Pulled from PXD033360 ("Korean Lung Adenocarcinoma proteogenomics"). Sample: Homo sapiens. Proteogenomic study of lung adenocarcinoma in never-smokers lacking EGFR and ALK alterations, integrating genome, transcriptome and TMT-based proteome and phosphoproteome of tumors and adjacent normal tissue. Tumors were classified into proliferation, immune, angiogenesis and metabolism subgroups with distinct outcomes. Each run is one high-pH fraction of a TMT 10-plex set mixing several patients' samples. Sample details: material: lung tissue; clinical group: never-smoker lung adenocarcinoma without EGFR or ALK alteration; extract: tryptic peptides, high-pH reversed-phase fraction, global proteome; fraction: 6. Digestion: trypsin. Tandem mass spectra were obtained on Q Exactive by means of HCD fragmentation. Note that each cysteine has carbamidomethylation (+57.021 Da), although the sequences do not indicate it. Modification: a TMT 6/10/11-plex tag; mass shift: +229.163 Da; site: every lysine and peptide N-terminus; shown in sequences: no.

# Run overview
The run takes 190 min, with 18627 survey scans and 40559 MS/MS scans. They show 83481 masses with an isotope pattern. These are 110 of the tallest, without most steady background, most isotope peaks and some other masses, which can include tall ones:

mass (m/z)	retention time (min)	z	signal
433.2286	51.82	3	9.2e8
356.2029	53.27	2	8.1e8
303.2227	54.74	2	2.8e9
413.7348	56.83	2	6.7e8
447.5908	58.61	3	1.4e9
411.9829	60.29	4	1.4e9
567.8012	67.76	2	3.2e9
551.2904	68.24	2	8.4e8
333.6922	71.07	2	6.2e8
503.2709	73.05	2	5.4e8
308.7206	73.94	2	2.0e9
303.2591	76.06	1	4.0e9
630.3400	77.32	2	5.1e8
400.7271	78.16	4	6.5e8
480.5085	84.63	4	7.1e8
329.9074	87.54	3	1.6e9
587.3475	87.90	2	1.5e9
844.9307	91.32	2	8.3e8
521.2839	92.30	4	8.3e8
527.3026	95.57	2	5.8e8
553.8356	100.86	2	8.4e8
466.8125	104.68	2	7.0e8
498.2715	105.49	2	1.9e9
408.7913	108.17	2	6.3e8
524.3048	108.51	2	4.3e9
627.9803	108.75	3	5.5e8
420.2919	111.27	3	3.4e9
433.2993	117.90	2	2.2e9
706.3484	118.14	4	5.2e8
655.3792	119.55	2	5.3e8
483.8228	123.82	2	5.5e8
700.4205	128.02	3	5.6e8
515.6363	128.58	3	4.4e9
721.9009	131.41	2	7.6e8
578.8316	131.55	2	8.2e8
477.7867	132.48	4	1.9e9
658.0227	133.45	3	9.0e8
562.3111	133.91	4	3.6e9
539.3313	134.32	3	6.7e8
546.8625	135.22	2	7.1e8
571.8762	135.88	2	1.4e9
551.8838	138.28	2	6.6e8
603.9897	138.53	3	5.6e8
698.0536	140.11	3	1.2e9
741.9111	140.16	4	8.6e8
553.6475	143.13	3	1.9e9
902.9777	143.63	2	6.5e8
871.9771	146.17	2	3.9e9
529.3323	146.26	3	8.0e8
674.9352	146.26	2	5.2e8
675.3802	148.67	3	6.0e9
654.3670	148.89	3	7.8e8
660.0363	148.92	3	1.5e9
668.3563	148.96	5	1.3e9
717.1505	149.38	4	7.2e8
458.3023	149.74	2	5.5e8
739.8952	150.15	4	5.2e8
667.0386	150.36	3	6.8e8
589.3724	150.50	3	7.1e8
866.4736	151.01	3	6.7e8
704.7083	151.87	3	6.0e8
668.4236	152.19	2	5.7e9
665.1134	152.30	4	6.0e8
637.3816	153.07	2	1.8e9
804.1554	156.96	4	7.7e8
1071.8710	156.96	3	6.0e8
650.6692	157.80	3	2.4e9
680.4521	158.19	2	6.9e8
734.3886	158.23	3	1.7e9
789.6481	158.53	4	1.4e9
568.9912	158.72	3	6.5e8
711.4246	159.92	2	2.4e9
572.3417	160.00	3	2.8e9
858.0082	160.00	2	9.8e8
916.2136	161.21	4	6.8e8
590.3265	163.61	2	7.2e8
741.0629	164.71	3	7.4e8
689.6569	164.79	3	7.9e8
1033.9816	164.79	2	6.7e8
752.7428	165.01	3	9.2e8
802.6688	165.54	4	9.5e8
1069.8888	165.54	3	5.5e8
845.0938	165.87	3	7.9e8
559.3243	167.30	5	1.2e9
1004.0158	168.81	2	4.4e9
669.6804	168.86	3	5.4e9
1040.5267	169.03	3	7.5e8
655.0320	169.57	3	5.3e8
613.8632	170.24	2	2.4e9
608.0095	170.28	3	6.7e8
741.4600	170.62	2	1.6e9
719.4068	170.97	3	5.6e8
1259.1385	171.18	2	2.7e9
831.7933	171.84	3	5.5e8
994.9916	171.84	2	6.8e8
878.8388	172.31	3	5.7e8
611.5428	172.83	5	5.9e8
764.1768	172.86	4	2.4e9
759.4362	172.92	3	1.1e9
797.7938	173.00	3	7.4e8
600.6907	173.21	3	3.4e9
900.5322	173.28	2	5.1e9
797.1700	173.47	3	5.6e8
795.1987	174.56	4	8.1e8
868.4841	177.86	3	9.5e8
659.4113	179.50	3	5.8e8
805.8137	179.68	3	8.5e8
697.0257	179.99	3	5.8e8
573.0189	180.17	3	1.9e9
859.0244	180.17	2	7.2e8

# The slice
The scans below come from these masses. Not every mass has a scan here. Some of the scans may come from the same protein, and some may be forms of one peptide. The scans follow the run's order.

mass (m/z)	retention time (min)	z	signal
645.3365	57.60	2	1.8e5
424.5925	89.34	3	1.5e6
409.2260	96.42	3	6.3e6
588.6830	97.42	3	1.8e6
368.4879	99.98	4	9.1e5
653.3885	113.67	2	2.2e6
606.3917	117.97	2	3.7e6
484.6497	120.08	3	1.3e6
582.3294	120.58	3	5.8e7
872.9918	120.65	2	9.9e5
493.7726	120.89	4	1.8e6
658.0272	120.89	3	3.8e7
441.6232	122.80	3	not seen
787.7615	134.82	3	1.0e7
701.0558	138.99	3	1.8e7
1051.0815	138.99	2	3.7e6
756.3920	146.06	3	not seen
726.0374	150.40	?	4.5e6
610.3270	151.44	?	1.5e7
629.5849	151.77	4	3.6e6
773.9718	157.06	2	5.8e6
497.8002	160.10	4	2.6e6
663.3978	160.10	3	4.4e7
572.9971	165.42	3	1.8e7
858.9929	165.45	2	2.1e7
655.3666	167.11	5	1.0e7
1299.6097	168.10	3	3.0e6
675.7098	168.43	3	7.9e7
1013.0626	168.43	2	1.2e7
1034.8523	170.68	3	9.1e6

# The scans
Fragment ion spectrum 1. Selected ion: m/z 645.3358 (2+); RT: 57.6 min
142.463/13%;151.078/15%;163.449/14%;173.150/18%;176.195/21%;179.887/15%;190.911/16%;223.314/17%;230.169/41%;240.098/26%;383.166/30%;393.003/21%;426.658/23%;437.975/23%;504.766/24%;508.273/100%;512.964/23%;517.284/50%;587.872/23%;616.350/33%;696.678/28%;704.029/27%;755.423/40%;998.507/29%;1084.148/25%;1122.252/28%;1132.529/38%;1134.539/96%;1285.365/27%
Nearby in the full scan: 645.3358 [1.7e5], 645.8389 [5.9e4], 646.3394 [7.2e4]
What each peak is: no assignments
Call: none found

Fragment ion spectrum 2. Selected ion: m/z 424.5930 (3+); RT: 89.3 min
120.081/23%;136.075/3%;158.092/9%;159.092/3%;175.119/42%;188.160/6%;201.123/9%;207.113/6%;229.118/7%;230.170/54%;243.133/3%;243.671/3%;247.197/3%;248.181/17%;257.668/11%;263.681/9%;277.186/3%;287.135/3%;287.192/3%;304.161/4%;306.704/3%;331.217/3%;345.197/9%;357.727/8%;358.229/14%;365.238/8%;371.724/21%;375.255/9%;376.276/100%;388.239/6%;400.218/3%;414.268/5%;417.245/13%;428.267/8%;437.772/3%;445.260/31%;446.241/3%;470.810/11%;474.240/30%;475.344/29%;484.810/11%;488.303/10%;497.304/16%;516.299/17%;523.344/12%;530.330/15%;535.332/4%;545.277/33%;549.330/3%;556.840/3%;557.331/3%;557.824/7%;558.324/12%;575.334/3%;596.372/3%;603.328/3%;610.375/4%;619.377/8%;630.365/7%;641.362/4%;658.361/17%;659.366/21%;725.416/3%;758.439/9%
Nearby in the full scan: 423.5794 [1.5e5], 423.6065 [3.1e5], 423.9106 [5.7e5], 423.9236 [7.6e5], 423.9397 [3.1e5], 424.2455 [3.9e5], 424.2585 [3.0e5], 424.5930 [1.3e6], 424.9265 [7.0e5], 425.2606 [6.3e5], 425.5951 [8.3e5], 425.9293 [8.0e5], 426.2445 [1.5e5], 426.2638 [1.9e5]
What each peak is: 158.092 is y1-NH3, 175.119 is y1, 230.170 is tag ion, 257.668 is b2^2, 287.135 is y2-NH3, 304.161 is y2, 358.229 is b1, 371.724 is b4^2, 400.218 is y3-NH3, 417.245 is y3, 428.267 is b5^2, 484.810 is b6^2, 497.304 is b2-NH3, 530.330 is y4, 549.330 is b7^2, 596.372 is b3-NH3, 641.362 is y5-H2O, 659.366 is y5, 725.416 is b4-NH3, 758.439 is y6
Call: QRVELLER
Confidence in the match: very high

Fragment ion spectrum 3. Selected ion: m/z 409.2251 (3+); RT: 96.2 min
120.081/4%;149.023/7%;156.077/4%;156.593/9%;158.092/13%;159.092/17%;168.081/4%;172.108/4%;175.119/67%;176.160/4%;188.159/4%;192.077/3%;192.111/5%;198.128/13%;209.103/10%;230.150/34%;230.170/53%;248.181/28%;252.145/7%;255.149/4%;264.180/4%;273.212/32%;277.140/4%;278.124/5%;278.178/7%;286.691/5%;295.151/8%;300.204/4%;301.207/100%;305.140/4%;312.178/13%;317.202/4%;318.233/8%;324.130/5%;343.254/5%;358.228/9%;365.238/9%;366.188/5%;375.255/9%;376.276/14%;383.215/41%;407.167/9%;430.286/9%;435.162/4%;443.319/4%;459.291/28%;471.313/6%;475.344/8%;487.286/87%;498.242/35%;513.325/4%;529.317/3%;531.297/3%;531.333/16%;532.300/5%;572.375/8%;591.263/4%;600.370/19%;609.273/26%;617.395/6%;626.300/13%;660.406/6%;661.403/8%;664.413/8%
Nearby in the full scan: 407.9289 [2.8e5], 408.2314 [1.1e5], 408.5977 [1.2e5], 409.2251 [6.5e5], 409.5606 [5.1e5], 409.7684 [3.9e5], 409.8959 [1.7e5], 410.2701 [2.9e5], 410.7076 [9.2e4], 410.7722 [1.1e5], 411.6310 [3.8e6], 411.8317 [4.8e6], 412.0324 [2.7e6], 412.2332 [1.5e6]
What each peak is: 156.593 is y2^2, 158.092 is y1-NH3, 159.092 is immonium W, 175.119 is y1, 192.111 is y3^2, 209.103 is internal AH, 230.170 is tag ion, 273.212 is a1, 295.151 is y2-NH3, 301.207 is b1, 305.140 is y5-NH3^2, 312.178 is y2, 324.130 is internal DAH, 366.188 is y3-NH3, 383.215 is y3, 459.291 is a2, 487.286 is b2, 498.242 is y4, 572.375 is a3, 600.370 is b3, 609.273 is y5-NH3, 626.300 is y5
Call: AWLQDAHR
Confidence in the match: very high

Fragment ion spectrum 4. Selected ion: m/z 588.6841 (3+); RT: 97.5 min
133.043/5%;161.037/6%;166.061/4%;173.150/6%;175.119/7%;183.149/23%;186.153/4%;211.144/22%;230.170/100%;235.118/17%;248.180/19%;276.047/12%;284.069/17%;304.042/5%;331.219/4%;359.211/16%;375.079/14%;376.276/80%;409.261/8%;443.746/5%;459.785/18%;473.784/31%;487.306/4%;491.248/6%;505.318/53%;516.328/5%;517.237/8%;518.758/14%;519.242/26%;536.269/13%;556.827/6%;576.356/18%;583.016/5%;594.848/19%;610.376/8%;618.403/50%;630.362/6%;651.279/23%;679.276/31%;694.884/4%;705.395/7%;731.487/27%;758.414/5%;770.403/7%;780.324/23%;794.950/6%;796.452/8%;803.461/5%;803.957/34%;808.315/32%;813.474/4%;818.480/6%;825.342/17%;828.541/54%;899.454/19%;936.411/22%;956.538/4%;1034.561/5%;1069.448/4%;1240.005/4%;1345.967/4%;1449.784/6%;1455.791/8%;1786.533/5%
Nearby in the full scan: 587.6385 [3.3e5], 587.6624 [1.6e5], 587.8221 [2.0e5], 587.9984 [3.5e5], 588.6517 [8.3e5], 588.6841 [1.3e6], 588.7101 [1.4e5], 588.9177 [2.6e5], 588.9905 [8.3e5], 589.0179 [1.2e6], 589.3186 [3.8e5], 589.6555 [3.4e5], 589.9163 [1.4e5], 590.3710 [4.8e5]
What each peak is: 230.170 is tag ion, 331.219 is b1, 376.276 is y1, 409.261 is b3^2, 473.784 is b4^2, 487.306 is y2-H2O, 505.318 is y2, 576.356 is y3, 583.016 is parent-NH3^3, 594.848 is b6^2, 630.362 is b7^2, 694.884 is b8^2, 705.395 is y4, 818.480 is y5
Call: TKEELEAEK
Confidence in the match: very high

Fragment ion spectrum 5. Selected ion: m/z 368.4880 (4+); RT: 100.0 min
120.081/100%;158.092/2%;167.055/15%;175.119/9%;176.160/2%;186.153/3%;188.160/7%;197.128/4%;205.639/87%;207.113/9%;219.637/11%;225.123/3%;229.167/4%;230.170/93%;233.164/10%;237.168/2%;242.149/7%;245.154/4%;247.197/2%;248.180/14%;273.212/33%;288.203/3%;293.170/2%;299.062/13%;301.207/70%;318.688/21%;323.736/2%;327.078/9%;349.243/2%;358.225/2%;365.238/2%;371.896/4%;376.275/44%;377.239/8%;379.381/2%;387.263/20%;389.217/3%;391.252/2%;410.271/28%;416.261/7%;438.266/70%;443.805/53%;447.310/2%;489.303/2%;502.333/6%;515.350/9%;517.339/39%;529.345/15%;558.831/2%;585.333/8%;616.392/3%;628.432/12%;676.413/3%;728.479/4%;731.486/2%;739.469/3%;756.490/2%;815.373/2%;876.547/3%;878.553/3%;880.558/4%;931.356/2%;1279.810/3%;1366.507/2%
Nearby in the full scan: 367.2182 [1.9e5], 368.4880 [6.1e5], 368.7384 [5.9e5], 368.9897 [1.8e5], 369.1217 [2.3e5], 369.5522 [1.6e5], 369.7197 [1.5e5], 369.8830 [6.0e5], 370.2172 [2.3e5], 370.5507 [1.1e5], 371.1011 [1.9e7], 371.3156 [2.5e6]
What each peak is: 120.081 is immonium F, 219.637 is b2^2, 230.170 is tag ion, 242.149 is internal LQ, 273.212 is a1, 293.170 is b3^2, 301.207 is b1, 376.275 is y1, 387.263 is y4^2, 389.217 is internal FLQ, 410.271 is a2, 438.266 is b2, 443.805 is y5^2, 515.350 is y2-NH3, 517.339 is y6^2, 585.333 is b3, 628.432 is y3-NH3, 756.490 is y4-NH3
Call: AHFLQLRK
Confidence in the match: very high

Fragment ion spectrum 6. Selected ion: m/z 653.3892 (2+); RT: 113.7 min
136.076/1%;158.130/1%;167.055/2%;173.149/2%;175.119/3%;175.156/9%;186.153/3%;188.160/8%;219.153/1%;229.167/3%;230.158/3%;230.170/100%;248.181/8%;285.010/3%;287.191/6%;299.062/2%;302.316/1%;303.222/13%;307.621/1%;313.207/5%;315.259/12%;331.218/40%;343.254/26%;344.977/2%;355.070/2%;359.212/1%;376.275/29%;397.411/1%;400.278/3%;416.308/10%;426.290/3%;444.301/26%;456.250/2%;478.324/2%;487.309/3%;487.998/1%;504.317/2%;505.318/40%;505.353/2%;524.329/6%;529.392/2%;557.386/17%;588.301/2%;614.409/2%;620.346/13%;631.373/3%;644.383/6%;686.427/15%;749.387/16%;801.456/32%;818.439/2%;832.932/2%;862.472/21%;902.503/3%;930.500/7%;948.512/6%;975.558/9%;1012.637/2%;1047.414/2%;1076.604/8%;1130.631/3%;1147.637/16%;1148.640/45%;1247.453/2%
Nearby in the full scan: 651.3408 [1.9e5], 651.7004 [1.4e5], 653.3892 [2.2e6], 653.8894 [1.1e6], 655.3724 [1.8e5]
What each peak is: 230.170 is tag ion, 303.222 is a1, 331.218 is b1, 376.275 is y1, 416.308 is a2, 426.290 is b2-H2O, 444.301 is b2, 487.309 is y2-H2O, 505.318 is y2, 529.392 is a3, 557.386 is b3, 620.346 is y3, 644.383 is parent-H2O^2, 686.427 is b4, 749.387 is y4, 801.456 is b5, 862.472 is y5, 902.503 is a6, 930.500 is b6, 975.558 is y6
Call: TILEDEK
Confidence in the match: very high

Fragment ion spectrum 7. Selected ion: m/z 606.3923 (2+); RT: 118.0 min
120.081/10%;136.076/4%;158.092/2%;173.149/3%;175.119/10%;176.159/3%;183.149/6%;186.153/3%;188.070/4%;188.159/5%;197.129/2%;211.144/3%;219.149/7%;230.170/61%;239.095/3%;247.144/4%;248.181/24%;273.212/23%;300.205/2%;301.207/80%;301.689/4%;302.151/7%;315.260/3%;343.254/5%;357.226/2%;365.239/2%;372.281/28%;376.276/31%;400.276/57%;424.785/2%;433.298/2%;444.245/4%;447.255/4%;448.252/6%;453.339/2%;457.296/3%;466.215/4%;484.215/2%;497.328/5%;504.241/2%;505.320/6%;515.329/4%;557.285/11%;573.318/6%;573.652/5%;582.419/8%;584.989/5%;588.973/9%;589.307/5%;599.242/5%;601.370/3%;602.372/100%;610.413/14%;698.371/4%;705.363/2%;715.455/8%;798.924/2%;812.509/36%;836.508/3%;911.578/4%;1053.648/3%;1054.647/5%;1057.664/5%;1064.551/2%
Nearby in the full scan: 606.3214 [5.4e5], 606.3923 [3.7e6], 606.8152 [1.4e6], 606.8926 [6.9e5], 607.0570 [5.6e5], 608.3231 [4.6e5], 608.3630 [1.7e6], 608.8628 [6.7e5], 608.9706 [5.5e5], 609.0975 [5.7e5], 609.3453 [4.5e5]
What each peak is: 183.149 is internal PI-CO, 197.129 is internal VP, 211.144 is internal PI, 230.170 is tag ion, 273.212 is a1, 301.207 is b1, 372.281 is a2, 376.276 is y1, 400.276 is b2, 497.328 is b3, 505.320 is y2, 582.419 is a4, 602.372 is y3, 610.413 is b4, 715.455 is y4, 812.509 is y5, 836.508 is b6, 911.578 is y6
Call: AVPIPEK
Confidence in the match: very high

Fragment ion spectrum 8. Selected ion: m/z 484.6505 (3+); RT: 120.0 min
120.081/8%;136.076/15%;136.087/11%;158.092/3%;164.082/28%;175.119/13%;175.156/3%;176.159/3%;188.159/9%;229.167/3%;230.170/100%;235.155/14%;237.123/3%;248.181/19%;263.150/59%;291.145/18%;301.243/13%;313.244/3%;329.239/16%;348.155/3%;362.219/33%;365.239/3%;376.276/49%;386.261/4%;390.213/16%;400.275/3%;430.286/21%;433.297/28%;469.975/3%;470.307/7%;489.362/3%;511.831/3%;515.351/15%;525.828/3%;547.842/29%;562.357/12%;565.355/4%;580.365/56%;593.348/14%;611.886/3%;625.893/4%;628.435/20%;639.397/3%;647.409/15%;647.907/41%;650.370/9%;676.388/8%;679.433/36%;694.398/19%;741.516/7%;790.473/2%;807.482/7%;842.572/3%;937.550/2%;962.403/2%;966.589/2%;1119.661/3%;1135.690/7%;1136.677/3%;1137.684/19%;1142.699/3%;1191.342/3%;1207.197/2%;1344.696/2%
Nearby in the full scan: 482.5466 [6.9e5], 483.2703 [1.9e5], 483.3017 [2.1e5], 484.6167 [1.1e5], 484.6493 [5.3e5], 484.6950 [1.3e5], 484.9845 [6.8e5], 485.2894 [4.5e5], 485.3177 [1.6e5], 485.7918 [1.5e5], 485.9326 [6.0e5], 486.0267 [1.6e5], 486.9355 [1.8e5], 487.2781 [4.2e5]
What each peak is: 136.076 is immonium Y, 230.170 is tag ion, 301.243 is a1, 329.239 is b1, 376.276 is y1, 430.286 is b2, 511.831 is y6^2, 515.351 is y2-NH3, 562.357 is y7^2, 565.355 is a3, 593.348 is b3, 628.435 is y3-NH3, 676.388 is b4-H2O, 694.398 is b4, 741.516 is y4-NH3, 807.482 is b5, 842.572 is y5-NH3
Call: VTYTLLRK
Confidence in the match: very high

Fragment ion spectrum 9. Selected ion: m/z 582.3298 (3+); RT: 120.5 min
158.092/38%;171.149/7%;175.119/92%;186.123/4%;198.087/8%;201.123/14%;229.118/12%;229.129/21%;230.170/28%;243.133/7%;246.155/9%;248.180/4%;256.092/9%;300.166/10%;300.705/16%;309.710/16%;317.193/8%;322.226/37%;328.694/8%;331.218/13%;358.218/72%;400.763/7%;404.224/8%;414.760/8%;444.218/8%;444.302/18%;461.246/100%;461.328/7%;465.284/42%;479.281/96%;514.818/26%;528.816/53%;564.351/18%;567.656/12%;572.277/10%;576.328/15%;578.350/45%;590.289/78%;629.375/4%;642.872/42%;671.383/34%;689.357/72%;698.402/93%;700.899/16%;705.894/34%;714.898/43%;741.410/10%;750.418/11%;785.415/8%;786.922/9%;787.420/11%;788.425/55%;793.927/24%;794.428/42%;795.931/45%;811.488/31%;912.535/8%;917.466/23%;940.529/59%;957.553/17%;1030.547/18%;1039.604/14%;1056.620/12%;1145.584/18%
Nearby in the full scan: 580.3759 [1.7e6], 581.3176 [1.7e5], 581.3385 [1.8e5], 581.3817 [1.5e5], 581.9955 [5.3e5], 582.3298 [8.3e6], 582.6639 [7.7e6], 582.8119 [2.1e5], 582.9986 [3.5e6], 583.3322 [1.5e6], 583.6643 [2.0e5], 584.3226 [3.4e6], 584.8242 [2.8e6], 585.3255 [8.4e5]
What each peak is: 158.092 is y1-NH3, 175.119 is y1, 201.123 is internal DL-CO, 229.118 is internal DL, 229.129 is y2-NH3, 230.170 is tag ion, 243.133 is internal LE, 246.155 is y2, 300.166 is y3-NH3, 300.705 is b3^2, 317.193 is y3, 331.218 is b1, 358.218 is b4^2, 404.224 is y4, 414.760 is b5^2, 444.218 is y5-NH3, 444.302 is b2, 461.246 is y5, 479.281 is b6^2, 528.816 is b7^2, 572.277 is y6-H2O, 576.328 is parent-H2O^3, 578.350 is b8^2, 590.289 is y6, 642.872 is b9^2, 671.383 is b10^2, 689.357 is y7, 698.402 is b4-NH3, 705.894 is b11-H2O^2, 714.898 is b11^2, 741.410 is b12-H2O^2, 750.418 is b12^2, 788.425 is y8, 811.488 is b5-NH3, 917.466 is y9, 940.529 is b6-NH3, 957.553 is b6, 1030.547 is y10, 1039.604 is b7-NH3, 1056.620 is b7, 1145.584 is y11
Call: TIRDLEVVEGSAAR
Confidence in the match: very high

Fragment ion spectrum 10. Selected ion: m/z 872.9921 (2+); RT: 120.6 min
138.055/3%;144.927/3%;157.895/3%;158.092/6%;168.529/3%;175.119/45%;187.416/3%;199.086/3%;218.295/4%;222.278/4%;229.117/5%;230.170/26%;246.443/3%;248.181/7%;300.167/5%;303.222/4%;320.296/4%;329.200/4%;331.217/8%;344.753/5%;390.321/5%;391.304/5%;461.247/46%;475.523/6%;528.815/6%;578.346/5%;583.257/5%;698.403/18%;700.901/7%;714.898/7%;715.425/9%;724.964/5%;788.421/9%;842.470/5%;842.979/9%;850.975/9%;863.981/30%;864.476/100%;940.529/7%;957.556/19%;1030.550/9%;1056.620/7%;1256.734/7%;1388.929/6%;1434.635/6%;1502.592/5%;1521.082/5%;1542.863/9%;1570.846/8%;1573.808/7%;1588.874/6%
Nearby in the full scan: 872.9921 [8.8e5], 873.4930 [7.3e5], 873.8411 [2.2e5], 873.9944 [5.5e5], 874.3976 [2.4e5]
The same neutral mass as scan 9, at another charge and at about the same time. The peaks in common include scan 9's b7, b7^2, b8^2, b11^2, y1, y5, y8 and y10.
What each peak is: 158.092 is y1-NH3, 175.119 is y1, 229.117 is internal DL, 230.170 is tag ion, 300.167 is y3-NH3, 303.222 is a1, 331.217 is b1, 461.247 is y5, 528.815 is b7^2, 578.346 is b8^2, 698.403 is b4-NH3, 714.898 is b11^2, 715.425 is b4, 788.421 is y8, 863.981 is parent-H2O^2, 864.476 is parent-NH3^2, 940.529 is b6-NH3, 957.556 is b6, 1030.550 is y10, 1056.620 is b7, 1542.863 is a13, 1570.846 is b13
Call: TIRDLEVVEGSAAR
Confidence in the match: very high

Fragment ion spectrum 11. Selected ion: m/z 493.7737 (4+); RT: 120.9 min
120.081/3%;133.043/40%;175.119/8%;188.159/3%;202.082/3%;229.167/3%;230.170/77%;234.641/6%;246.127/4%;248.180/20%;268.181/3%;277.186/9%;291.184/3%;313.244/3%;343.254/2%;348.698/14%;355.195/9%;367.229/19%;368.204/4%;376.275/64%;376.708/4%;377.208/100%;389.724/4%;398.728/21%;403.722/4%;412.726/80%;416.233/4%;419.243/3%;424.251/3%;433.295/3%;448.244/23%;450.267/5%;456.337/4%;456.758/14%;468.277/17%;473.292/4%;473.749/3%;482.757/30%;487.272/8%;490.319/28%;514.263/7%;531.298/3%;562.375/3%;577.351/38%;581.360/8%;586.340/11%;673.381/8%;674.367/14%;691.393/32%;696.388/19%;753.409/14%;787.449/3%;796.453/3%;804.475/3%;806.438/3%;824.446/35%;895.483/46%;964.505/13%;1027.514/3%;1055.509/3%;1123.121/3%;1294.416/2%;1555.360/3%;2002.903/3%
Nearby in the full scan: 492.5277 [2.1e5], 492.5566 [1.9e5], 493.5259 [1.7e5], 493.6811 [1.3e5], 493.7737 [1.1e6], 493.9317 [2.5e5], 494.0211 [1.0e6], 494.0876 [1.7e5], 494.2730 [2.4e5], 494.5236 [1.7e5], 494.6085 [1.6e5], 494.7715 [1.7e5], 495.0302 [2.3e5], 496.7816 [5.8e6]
What each peak is: 133.043 is immonium C(cam), 202.082 is internal NS, 230.170 is tag ion, 234.641 is b2^2, 291.184 is b3^2, 348.698 is b4^2, 367.229 is b1, 368.204 is b5-H2O^2, 376.275 is y1, 377.208 is b5^2, 403.722 is b6-H2O^2, 412.726 is b6^2, 448.244 is b7^2, 450.267 is b2-H2O, 468.277 is b2, 473.292 is y2-NH3, 490.319 is y2, 577.351 is y3, 581.360 is b3, 673.381 is y4-H2O, 674.367 is y4-NH3, 691.393 is y4, 696.388 is b4, 753.409 is b5, 787.449 is y5-NH3, 796.453 is a6, 804.475 is y5, 806.438 is b6-H2O, 824.446 is b6, 895.483 is b7, 1027.514 is a8, 1055.509 is b8
Call: HTLDGAACLLNSNK
Confidence in the match: very high

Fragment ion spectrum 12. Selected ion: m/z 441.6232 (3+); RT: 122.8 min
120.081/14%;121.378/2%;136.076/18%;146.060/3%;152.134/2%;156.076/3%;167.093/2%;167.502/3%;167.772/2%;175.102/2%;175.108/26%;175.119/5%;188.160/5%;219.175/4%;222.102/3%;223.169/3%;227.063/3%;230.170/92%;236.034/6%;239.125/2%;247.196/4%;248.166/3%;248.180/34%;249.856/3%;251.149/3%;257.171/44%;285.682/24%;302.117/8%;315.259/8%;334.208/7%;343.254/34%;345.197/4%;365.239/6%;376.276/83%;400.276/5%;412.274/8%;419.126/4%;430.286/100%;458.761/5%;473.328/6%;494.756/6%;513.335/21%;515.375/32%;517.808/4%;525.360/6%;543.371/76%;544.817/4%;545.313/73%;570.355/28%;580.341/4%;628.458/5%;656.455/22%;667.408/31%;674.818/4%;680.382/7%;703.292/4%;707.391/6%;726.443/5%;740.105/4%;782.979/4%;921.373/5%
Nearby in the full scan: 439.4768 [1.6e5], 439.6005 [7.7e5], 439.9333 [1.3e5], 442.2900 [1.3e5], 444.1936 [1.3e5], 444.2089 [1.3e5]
What each peak is: 230.170 is tag ion, 257.171 is y2^2, 285.682 is y3^2, 315.259 is a1, 334.208 is y4^2, 343.254 is b1, 376.276 is y1, 412.274 is b2-H2O, 430.286 is b2, 513.335 is y2, 515.375 is a3, 525.360 is b3-H2O, 543.371 is b3, 570.355 is y3, 628.458 is a4, 656.455 is b4, 667.408 is y4
Call: LSLLPGHK
Confidence in the match: very high

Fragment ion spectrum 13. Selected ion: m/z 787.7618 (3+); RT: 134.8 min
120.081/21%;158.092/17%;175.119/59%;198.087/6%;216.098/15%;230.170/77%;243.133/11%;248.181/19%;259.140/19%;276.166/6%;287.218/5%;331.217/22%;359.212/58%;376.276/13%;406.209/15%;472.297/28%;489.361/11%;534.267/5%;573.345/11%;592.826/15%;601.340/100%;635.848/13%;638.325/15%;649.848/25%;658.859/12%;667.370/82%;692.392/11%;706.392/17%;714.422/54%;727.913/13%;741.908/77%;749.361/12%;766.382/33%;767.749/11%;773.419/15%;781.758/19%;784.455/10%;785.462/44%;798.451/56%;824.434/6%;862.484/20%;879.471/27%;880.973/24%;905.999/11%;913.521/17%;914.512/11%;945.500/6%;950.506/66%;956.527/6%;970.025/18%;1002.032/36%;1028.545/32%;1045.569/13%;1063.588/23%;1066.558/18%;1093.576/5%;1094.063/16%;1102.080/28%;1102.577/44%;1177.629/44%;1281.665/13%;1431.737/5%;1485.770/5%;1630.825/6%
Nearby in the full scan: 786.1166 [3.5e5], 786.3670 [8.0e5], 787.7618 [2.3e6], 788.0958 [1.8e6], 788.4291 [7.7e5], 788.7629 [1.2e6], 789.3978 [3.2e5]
What each peak is: 120.081 is immonium F, 158.092 is y1-NH3, 175.119 is y1, 198.087 is internal QS-H2O, 216.098 is internal QS, 230.170 is tag ion, 243.133 is internal LE, 259.140 is y2-NH3, 276.166 is y2, 331.217 is a1, 359.212 is b1, 406.209 is y3-NH3, 472.297 is b2, 534.267 is y4-NH3, 573.345 is a3, 592.826 is b8^2, 601.340 is b3, 638.325 is y5, 649.848 is b9^2, 658.859 is y11-NH3^2, 667.370 is y11^2, 706.392 is b10^2, 714.422 is b4, 741.908 is b11^2, 749.361 is y6-NH3, 766.382 is y6, 781.758 is parent-H2O^3, 785.462 is b5, 798.451 is b12^2, 824.434 is y14^2, 862.484 is b13^2, 879.471 is y7, 880.973 is y15^2, 905.999 is b14^2, 913.521 is b6, 945.500 is y16^2, 950.506 is y8, 970.025 is b15^2, 1002.032 is y17^2, 1028.545 is b7, 1045.569 is y9-H2O, 1063.588 is y9, 1177.629 is y10, 1281.665 is b9-NH3, 1431.737 is y12-NH3, 1630.825 is y14-NH3
Call: ELEIAQDRNIAIQSQFTR
Confidence in the match: very high

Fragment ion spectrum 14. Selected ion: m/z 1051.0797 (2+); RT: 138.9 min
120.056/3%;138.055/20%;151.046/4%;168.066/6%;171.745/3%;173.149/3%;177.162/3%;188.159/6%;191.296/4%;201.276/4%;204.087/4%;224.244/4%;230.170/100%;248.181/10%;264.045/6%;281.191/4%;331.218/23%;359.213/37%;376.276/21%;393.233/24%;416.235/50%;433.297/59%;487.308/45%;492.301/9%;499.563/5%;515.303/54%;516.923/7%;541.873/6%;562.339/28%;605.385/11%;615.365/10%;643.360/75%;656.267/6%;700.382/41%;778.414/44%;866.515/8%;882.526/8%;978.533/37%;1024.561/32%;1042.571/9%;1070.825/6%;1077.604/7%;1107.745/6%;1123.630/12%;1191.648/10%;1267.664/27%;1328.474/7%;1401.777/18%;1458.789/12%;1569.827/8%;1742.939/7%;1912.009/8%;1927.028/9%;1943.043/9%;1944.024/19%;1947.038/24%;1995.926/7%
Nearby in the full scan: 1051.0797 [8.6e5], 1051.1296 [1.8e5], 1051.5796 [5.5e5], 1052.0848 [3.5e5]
What each peak is: 230.170 is tag ion, 331.218 is a1, 359.213 is b1, 376.276 is y1, 416.235 is b2, 433.297 is y2, 487.308 is a3, 515.303 is b3, 562.339 is y3, 615.365 is a4, 643.360 is b4, 700.382 is b5, 778.414 is y5, 978.533 is y7, 1024.561 is b8, 1042.571 is parent-NH3^2, 1077.604 is y8, 1123.630 is b9, 1191.648 is y9, 1401.777 is y11, 1458.789 is y12, 1569.827 is y13-NH3, 1742.939 is y15
Call: EGVQGPLNVSLSEEGK
Confidence in the match: very high

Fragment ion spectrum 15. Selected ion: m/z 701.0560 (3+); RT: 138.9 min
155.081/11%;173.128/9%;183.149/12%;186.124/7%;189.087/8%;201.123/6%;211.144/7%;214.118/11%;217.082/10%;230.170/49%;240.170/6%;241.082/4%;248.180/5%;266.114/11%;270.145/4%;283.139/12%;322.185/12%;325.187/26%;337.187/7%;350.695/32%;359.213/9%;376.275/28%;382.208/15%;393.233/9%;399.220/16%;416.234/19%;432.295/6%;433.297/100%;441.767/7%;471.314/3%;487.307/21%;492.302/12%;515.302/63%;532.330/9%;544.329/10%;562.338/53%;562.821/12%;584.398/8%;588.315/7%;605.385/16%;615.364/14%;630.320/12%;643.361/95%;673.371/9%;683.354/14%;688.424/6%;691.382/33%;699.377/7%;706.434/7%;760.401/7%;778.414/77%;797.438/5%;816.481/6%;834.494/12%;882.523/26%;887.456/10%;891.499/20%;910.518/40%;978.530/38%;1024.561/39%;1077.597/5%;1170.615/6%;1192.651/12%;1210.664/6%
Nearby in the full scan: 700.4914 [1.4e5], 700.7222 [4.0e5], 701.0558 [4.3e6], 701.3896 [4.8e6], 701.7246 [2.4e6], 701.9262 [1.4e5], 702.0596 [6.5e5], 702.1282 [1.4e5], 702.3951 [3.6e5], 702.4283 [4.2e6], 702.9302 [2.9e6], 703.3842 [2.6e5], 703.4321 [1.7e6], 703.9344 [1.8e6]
The same neutral mass as scan 14, at another charge and at about the same time. Shared peaks include that scan's b4, b8, y1, y2, y3, y5, y7 and y8.
What each peak is: 155.081 is internal GP, 173.128 is internal SL-CO, 183.149 is internal PL-CO, 186.124 is internal NV-CO, 189.087 is internal SE-CO, 201.123 is internal SL, 211.144 is internal PL, 214.118 is internal NV, 217.082 is internal SE, 230.170 is tag ion, 283.139 is internal QGP, 325.187 is internal PLN, 337.187 is y4-H2O^2, 359.213 is b1, 376.275 is y1, 382.208 is internal VQGP, 416.234 is b2, 433.297 is y2, 487.307 is a3, 515.302 is b3, 544.329 is y3-H2O, 562.338 is y3, 615.364 is a4, 643.361 is b4, 673.371 is y4-H2O, 683.354 is b5-NH3, 691.382 is y4, 760.401 is y5-H2O, 778.414 is y5, 797.438 is b6, 882.523 is a7, 891.499 is y6, 910.518 is b7, 978.530 is y7, 1024.561 is b8, 1077.597 is y8, 1192.651 is b10-H2O, 1210.664 is b10
Call: EGVQGPLNVSLSEEGK
Confidence in the match: very high

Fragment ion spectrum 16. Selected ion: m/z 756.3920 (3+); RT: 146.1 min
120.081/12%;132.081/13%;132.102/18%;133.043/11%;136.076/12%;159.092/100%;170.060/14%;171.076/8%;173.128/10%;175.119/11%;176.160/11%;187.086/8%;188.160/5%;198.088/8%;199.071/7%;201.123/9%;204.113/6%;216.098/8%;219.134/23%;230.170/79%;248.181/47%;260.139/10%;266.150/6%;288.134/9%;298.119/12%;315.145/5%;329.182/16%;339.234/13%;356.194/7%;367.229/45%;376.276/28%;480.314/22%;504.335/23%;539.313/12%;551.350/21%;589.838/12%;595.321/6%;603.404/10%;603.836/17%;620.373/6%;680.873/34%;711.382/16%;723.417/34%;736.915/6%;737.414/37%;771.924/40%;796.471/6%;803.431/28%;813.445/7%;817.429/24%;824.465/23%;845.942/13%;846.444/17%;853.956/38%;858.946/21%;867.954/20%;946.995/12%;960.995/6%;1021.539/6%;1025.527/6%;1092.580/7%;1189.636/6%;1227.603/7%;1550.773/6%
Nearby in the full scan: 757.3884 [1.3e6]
What each peak is: 132.102 is y1, 133.043 is immonium C(cam), 159.092 is immonium W, 198.088 is internal QS-H2O, 201.123 is y2-H2O, 216.098 is internal QS, 219.134 is y2, 230.170 is tag ion, 260.139 is internal TW-CO, 288.134 is internal TW, 315.145 is internal WQ, 329.182 is y3-H2O, 339.234 is a1, 356.194 is b4^2, 367.229 is b1, 480.314 is b2, 539.313 is b7^2, 551.350 is b3, 595.321 is b8-NH3^2, 603.836 is b8^2, 680.873 is b10^2, 711.382 is b4, 737.414 is b11^2, 796.471 is a5, 817.429 is b12^2, 824.465 is b5, 858.946 is b13-H2O^2, 867.954 is b13^2, 960.995 is b14^2, 1189.636 is b8-NH3
Call: HLACLPREPGLCTWQSL
Confidence in the match: very high

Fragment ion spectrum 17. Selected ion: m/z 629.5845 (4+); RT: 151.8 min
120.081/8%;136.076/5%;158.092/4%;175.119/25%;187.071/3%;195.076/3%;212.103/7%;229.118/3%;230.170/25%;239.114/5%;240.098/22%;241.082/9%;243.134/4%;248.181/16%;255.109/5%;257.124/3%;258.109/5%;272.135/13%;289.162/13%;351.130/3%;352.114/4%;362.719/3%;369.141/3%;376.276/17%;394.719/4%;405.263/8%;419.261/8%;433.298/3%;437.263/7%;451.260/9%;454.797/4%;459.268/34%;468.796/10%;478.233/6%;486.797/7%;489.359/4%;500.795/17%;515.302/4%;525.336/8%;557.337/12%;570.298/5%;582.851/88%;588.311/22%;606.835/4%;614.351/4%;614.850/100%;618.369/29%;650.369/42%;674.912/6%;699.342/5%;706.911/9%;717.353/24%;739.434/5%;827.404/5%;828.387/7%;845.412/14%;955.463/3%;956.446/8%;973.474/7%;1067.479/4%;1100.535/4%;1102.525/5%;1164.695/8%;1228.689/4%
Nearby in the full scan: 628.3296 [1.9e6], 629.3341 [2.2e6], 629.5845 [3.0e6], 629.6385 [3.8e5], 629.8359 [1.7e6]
What each peak is: 158.092 is y1-NH3, 175.119 is y1, 187.071 is internal DA, 229.118 is internal LD, 230.170 is tag ion, 240.098 is internal EQ-H2O, 243.134 is internal LE, 257.124 is internal QQ, 258.109 is internal EQ, 272.135 is y2-NH3, 289.162 is y2, 394.719 is b5^2, 451.260 is b6^2, 459.268 is y4, 478.233 is y8-H2O^2, 500.795 is b7^2, 557.337 is b8^2, 570.298 is y5-H2O, 588.311 is y5, 614.850 is b9^2, 650.369 is b10^2, 699.342 is y6-H2O, 706.911 is b11^2, 717.353 is y6, 827.404 is y7-H2O, 828.387 is y7-NH3, 845.412 is y7, 955.463 is y8-H2O, 956.446 is y8-NH3, 973.474 is y8, 1164.695 is b9-CH4SO, 1228.689 is b9
Call: RTPM(+15.99)GIVLDALEQQEEGINR isolated at M+1
Confidence in the match: high
Other candidates: RTP(+15.99)MGIVLDALEQQEEGINR isolated at M+1 - very low

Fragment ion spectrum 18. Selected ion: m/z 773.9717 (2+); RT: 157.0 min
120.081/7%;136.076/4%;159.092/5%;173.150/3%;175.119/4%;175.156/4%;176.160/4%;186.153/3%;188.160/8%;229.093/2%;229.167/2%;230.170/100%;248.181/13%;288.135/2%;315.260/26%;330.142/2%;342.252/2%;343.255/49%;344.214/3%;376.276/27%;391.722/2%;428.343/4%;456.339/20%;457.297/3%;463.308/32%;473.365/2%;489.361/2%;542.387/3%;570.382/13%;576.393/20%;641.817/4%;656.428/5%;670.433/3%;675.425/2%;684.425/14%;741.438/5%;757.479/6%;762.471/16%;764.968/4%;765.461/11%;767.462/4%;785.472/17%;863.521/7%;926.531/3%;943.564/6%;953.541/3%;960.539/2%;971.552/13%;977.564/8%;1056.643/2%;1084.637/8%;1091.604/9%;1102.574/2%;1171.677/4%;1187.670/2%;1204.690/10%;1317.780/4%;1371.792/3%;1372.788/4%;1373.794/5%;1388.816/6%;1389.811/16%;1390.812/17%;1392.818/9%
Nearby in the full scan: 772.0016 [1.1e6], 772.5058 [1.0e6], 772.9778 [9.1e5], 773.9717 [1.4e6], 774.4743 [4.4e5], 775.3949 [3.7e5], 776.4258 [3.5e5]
What each peak is: 159.092 is immonium W, 229.093 is internal NN, 230.170 is tag ion, 288.135 is internal TW, 315.260 is a1, 330.142 is internal NNT, 343.255 is b1, 376.276 is y1, 428.343 is a2, 456.339 is b2, 463.308 is y2, 542.387 is a3, 570.382 is b3, 576.393 is y3, 656.428 is a4, 684.425 is b4, 757.479 is a5, 762.471 is y4, 764.968 is parent-H2O^2, 765.461 is parent-NH3^2, 767.462 is b5-H2O, 785.472 is b5, 863.521 is y5, 953.541 is b6-H2O, 960.539 is y6-NH3, 971.552 is b6, 977.564 is y6, 1056.643 is a7, 1084.637 is b7, 1091.604 is y7, 1171.677 is b8, 1187.670 is y8-NH3, 1204.690 is y8
Call: LLNNTWLSK
Confidence in the match: very high

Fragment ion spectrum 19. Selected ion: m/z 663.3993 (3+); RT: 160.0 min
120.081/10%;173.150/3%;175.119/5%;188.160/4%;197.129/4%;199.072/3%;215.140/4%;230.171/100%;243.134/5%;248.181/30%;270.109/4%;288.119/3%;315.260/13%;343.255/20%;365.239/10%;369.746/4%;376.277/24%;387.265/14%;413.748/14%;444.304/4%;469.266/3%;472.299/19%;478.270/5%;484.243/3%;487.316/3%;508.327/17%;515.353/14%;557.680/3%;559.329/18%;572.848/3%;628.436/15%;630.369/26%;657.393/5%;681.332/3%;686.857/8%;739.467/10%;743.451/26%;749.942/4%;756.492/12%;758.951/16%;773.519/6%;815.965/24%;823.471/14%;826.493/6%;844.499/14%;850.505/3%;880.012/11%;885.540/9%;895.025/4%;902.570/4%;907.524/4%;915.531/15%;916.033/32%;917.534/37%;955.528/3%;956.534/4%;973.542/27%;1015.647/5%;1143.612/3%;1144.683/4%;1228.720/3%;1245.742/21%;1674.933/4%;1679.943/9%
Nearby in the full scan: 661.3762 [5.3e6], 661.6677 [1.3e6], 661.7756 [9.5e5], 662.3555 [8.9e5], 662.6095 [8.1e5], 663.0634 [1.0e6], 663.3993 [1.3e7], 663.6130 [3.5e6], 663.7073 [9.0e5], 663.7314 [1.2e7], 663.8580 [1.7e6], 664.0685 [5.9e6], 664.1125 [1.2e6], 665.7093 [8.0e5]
What each peak is: 197.129 is internal LT-H2O, 215.140 is internal LT, 230.171 is tag ion, 243.134 is internal EL, 270.109 is internal ESA-H2O, 288.119 is internal ESA, 315.260 is a1, 343.255 is b1, 376.277 is y1, 387.265 is y4^2, 444.304 is a2, 472.299 is b2, 508.327 is y6^2, 515.353 is y2-NH3, 559.329 is b3, 572.848 is y7^2, 628.436 is y3-NH3, 630.369 is b4, 657.393 is parent-H2O^3, 743.451 is b5, 749.942 is y11-H2O^2, 756.492 is y4-NH3, 758.951 is y11^2, 773.519 is y4, 823.471 is y12^2, 826.493 is b6-H2O, 844.499 is b6, 885.540 is y5-NH3, 902.570 is y5, 955.528 is b7-H2O, 956.534 is b7-H2O+i, 973.542 is b7, 1015.647 is y6, 1144.683 is y7, 1228.720 is y8-NH3, 1245.742 is y8
Call: LESALTELEQLRK
Confidence in the match: very high

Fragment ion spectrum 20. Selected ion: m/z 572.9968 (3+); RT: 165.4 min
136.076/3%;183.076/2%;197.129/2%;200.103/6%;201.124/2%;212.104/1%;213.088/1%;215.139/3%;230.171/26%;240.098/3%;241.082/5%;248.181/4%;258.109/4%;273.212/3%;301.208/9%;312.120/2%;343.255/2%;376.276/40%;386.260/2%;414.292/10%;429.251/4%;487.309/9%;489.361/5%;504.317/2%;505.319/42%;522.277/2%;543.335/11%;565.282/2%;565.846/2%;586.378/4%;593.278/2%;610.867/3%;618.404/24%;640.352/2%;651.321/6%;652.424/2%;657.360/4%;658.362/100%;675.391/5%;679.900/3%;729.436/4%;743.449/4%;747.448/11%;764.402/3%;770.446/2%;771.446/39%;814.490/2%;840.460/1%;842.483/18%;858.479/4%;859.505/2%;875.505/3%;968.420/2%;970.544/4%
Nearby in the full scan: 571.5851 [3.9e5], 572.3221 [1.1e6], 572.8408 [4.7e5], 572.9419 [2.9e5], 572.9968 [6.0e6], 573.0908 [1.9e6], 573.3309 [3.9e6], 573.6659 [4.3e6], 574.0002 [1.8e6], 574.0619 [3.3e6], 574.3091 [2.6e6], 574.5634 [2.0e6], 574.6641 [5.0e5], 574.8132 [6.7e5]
What each peak is: 200.103 is internal AQ, 230.171 is tag ion, 240.098 is internal QE-H2O, 258.109 is internal QE, 273.212 is a1, 301.208 is b1, 376.276 is y1, 414.292 is b2, 429.251 is y5-H2O^2, 487.309 is y2-H2O, 505.319 is y2, 543.335 is b3, 618.404 is y3, 640.352 is b4-H2O, 658.362 is b4, 729.436 is y4-H2O, 743.449 is a5, 747.448 is y4, 771.446 is b5, 814.490 is a6, 842.483 is b6, 858.479 is y5-NH3, 875.505 is y5, 970.544 is b7
Call: ALEDLAQELEK
Confidence in the match: very high

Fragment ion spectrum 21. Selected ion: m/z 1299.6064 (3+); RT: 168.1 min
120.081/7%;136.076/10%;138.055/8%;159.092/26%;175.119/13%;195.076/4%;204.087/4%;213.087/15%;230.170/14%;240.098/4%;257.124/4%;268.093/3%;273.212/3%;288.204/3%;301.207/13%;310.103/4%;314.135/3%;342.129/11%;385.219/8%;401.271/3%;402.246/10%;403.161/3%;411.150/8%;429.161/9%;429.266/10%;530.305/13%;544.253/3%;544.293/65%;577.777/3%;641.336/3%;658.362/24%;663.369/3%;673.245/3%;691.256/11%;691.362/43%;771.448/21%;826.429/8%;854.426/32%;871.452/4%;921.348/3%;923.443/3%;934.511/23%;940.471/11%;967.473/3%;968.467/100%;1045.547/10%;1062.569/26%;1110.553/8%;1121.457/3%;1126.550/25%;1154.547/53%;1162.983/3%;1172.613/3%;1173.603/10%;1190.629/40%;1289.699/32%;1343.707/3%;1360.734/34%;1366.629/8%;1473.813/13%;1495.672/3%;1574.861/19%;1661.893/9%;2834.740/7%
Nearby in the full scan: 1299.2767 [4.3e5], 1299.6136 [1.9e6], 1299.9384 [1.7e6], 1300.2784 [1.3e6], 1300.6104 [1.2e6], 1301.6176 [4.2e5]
What each peak is: 120.081 is immonium F, 136.076 is immonium Y, 159.092 is immonium W, 175.119 is y1, 213.087 is internal PD, 230.170 is tag ion, 257.124 is internal QQ, 273.212 is a1, 288.204 is y2, 301.207 is b1, 342.129 is internal PDE, 385.219 is y3-NH3, 401.271 is a2, 402.246 is y3, 429.161 is internal PDES, 429.266 is b2, 530.305 is y4, 544.293 is b3, 641.336 is y5-NH3, 658.362 is y5, 663.369 is a4, 691.256 is internal PDESFD, 691.362 is b4, 771.448 is y6, 826.429 is a5, 854.426 is b5, 934.511 is y7, 940.471 is a6, 968.467 is b6, 1045.547 is y8-NH3, 1062.569 is y8, 1126.550 is a7, 1154.547 is b7, 1173.603 is y9-NH3, 1190.629 is y9, 1289.699 is y10, 1343.707 is y11-NH3, 1360.734 is y11, 1366.629 is b9, 1473.813 is y12, 1495.672 is b10, 1574.861 is y13, 1661.893 is y14
Call: AQDFYNWPDESFDEM(+15.99)DSTLAVQQYIQQNIR
Confidence in the match: very high

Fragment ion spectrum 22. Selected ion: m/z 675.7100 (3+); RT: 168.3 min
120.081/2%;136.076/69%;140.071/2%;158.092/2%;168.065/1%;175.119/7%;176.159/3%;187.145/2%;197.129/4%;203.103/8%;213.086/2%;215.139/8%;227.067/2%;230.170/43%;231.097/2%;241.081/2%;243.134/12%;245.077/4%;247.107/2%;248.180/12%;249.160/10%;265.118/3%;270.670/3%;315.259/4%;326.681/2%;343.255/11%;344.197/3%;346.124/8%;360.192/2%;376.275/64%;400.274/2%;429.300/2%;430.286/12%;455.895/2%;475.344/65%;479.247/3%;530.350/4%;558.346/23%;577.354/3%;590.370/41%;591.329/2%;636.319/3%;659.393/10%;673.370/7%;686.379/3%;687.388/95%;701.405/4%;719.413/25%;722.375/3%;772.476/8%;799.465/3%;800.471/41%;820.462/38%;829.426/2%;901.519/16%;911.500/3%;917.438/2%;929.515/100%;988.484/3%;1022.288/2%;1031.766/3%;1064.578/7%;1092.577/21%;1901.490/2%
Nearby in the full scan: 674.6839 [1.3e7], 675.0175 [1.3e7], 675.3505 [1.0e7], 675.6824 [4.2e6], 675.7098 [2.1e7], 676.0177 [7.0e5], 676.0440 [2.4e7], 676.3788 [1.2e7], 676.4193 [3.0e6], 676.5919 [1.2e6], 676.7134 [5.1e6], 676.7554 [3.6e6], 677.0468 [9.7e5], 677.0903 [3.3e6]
What each peak is: 136.076 is immonium Y, 187.145 is internal LT-CO, 197.129 is internal LT-H2O, 203.103 is internal TE-CO, 213.086 is internal TE-H2O, 215.139 is internal LT, 227.067 is internal ED-H2O, 230.170 is tag ion, 231.097 is internal TE, 243.134 is internal EL, 245.077 is internal ED, 315.259 is a1, 343.255 is b1, 346.124 is internal TED, 376.275 is y1, 430.286 is b2, 475.344 is y2, 530.350 is a3, 558.346 is b3, 590.370 is y3, 659.393 is a4, 687.388 is b4, 701.405 is y4-H2O, 719.413 is y4, 772.476 is a5, 800.471 is b5, 820.462 is y5, 901.519 is a6, 911.500 is b6-H2O, 929.515 is b6, 1064.578 is a7, 1092.577 is b7
Call: LSQELEYLTEDVK
Confidence in the match: very high

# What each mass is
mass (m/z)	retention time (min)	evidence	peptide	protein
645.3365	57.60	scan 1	unknown	-
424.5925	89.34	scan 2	QRVELLER	TPR
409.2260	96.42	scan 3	AWLQDAHR	SPTB
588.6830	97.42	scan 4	TKEELEAEK	TPR
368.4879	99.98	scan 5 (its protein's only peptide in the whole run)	AHFLQLRK	RIOX2 (rests on one peptide)
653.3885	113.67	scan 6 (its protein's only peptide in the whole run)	TILEDEK	LDLR (rests on one peptide)
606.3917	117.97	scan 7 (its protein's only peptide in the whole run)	AVPIPEK	PRKRIP1 (rests on one peptide)
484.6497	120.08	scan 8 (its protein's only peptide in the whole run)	VTYTLLRK	SLC4A4 (rests on one peptide)
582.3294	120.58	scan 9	TIRDLEVVEGSAAR	MYLK
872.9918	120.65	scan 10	TIRDLEVVEGSAAR	MYLK
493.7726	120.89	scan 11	HTLDGAACLLNSNK	MOB4
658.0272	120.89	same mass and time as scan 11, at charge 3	HTLDGAACLLNSNK	MOB4
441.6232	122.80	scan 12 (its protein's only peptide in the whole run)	LSLLPGHK	PGGHG (rests on one peptide)
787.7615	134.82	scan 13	ELEIAQDRNIAIQSQFTR	TPR
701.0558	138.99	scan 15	EGVQGPLNVSLSEEGK	TPR
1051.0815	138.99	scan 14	EGVQGPLNVSLSEEGK	TPR
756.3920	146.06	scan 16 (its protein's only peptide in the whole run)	HLACLPREPGLCTWQSL	TIMP1 (rests on one peptide)
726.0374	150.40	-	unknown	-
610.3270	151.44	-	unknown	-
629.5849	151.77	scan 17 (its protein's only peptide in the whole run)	RTPM(+15.99)GIVLDALEQQEEGINR isolated at M+1 (site uncertain)	ARL6IP5 (rests on one peptide)
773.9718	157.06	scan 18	LLNNTWLSK	SYNJ2
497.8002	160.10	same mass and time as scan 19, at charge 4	LESALTELEQLRK	TPR
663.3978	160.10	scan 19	LESALTELEQLRK	TPR
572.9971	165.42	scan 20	ALEDLAQELEK	SPTB
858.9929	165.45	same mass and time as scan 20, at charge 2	ALEDLAQELEK	SPTB
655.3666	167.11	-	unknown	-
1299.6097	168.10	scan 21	AQDFYNWPDESFDEM(+15.99)DSTLAVQQYIQQNIR	MOB4
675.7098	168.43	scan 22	LSQELEYLTEDVK	TPR
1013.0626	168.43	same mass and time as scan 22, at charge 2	LSQELEYLTEDVK	TPR
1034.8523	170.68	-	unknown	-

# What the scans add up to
- Scans 2, 4, 13, 14, 15, 19 and 22: 6 peptides of Nucleoprotein TPR (TPR, P12270). These scans cover residues 98-124, 134-146, 583-595, 1176-1191 and 1226-1233 of its 2363 residues.
- Scans 3 and 20: 2 peptides of Spectrin beta chain, erythrocytic (SPTB, P11277). These scans cover residues 480-490 and 757-764 of its 2137 residues.
- Scans 11 and 21: 2 peptides of MOB-like protein phocein (MOB4, Q9Y3A3). These scans cover residues 19-48 and 127-140 of its 225 residues.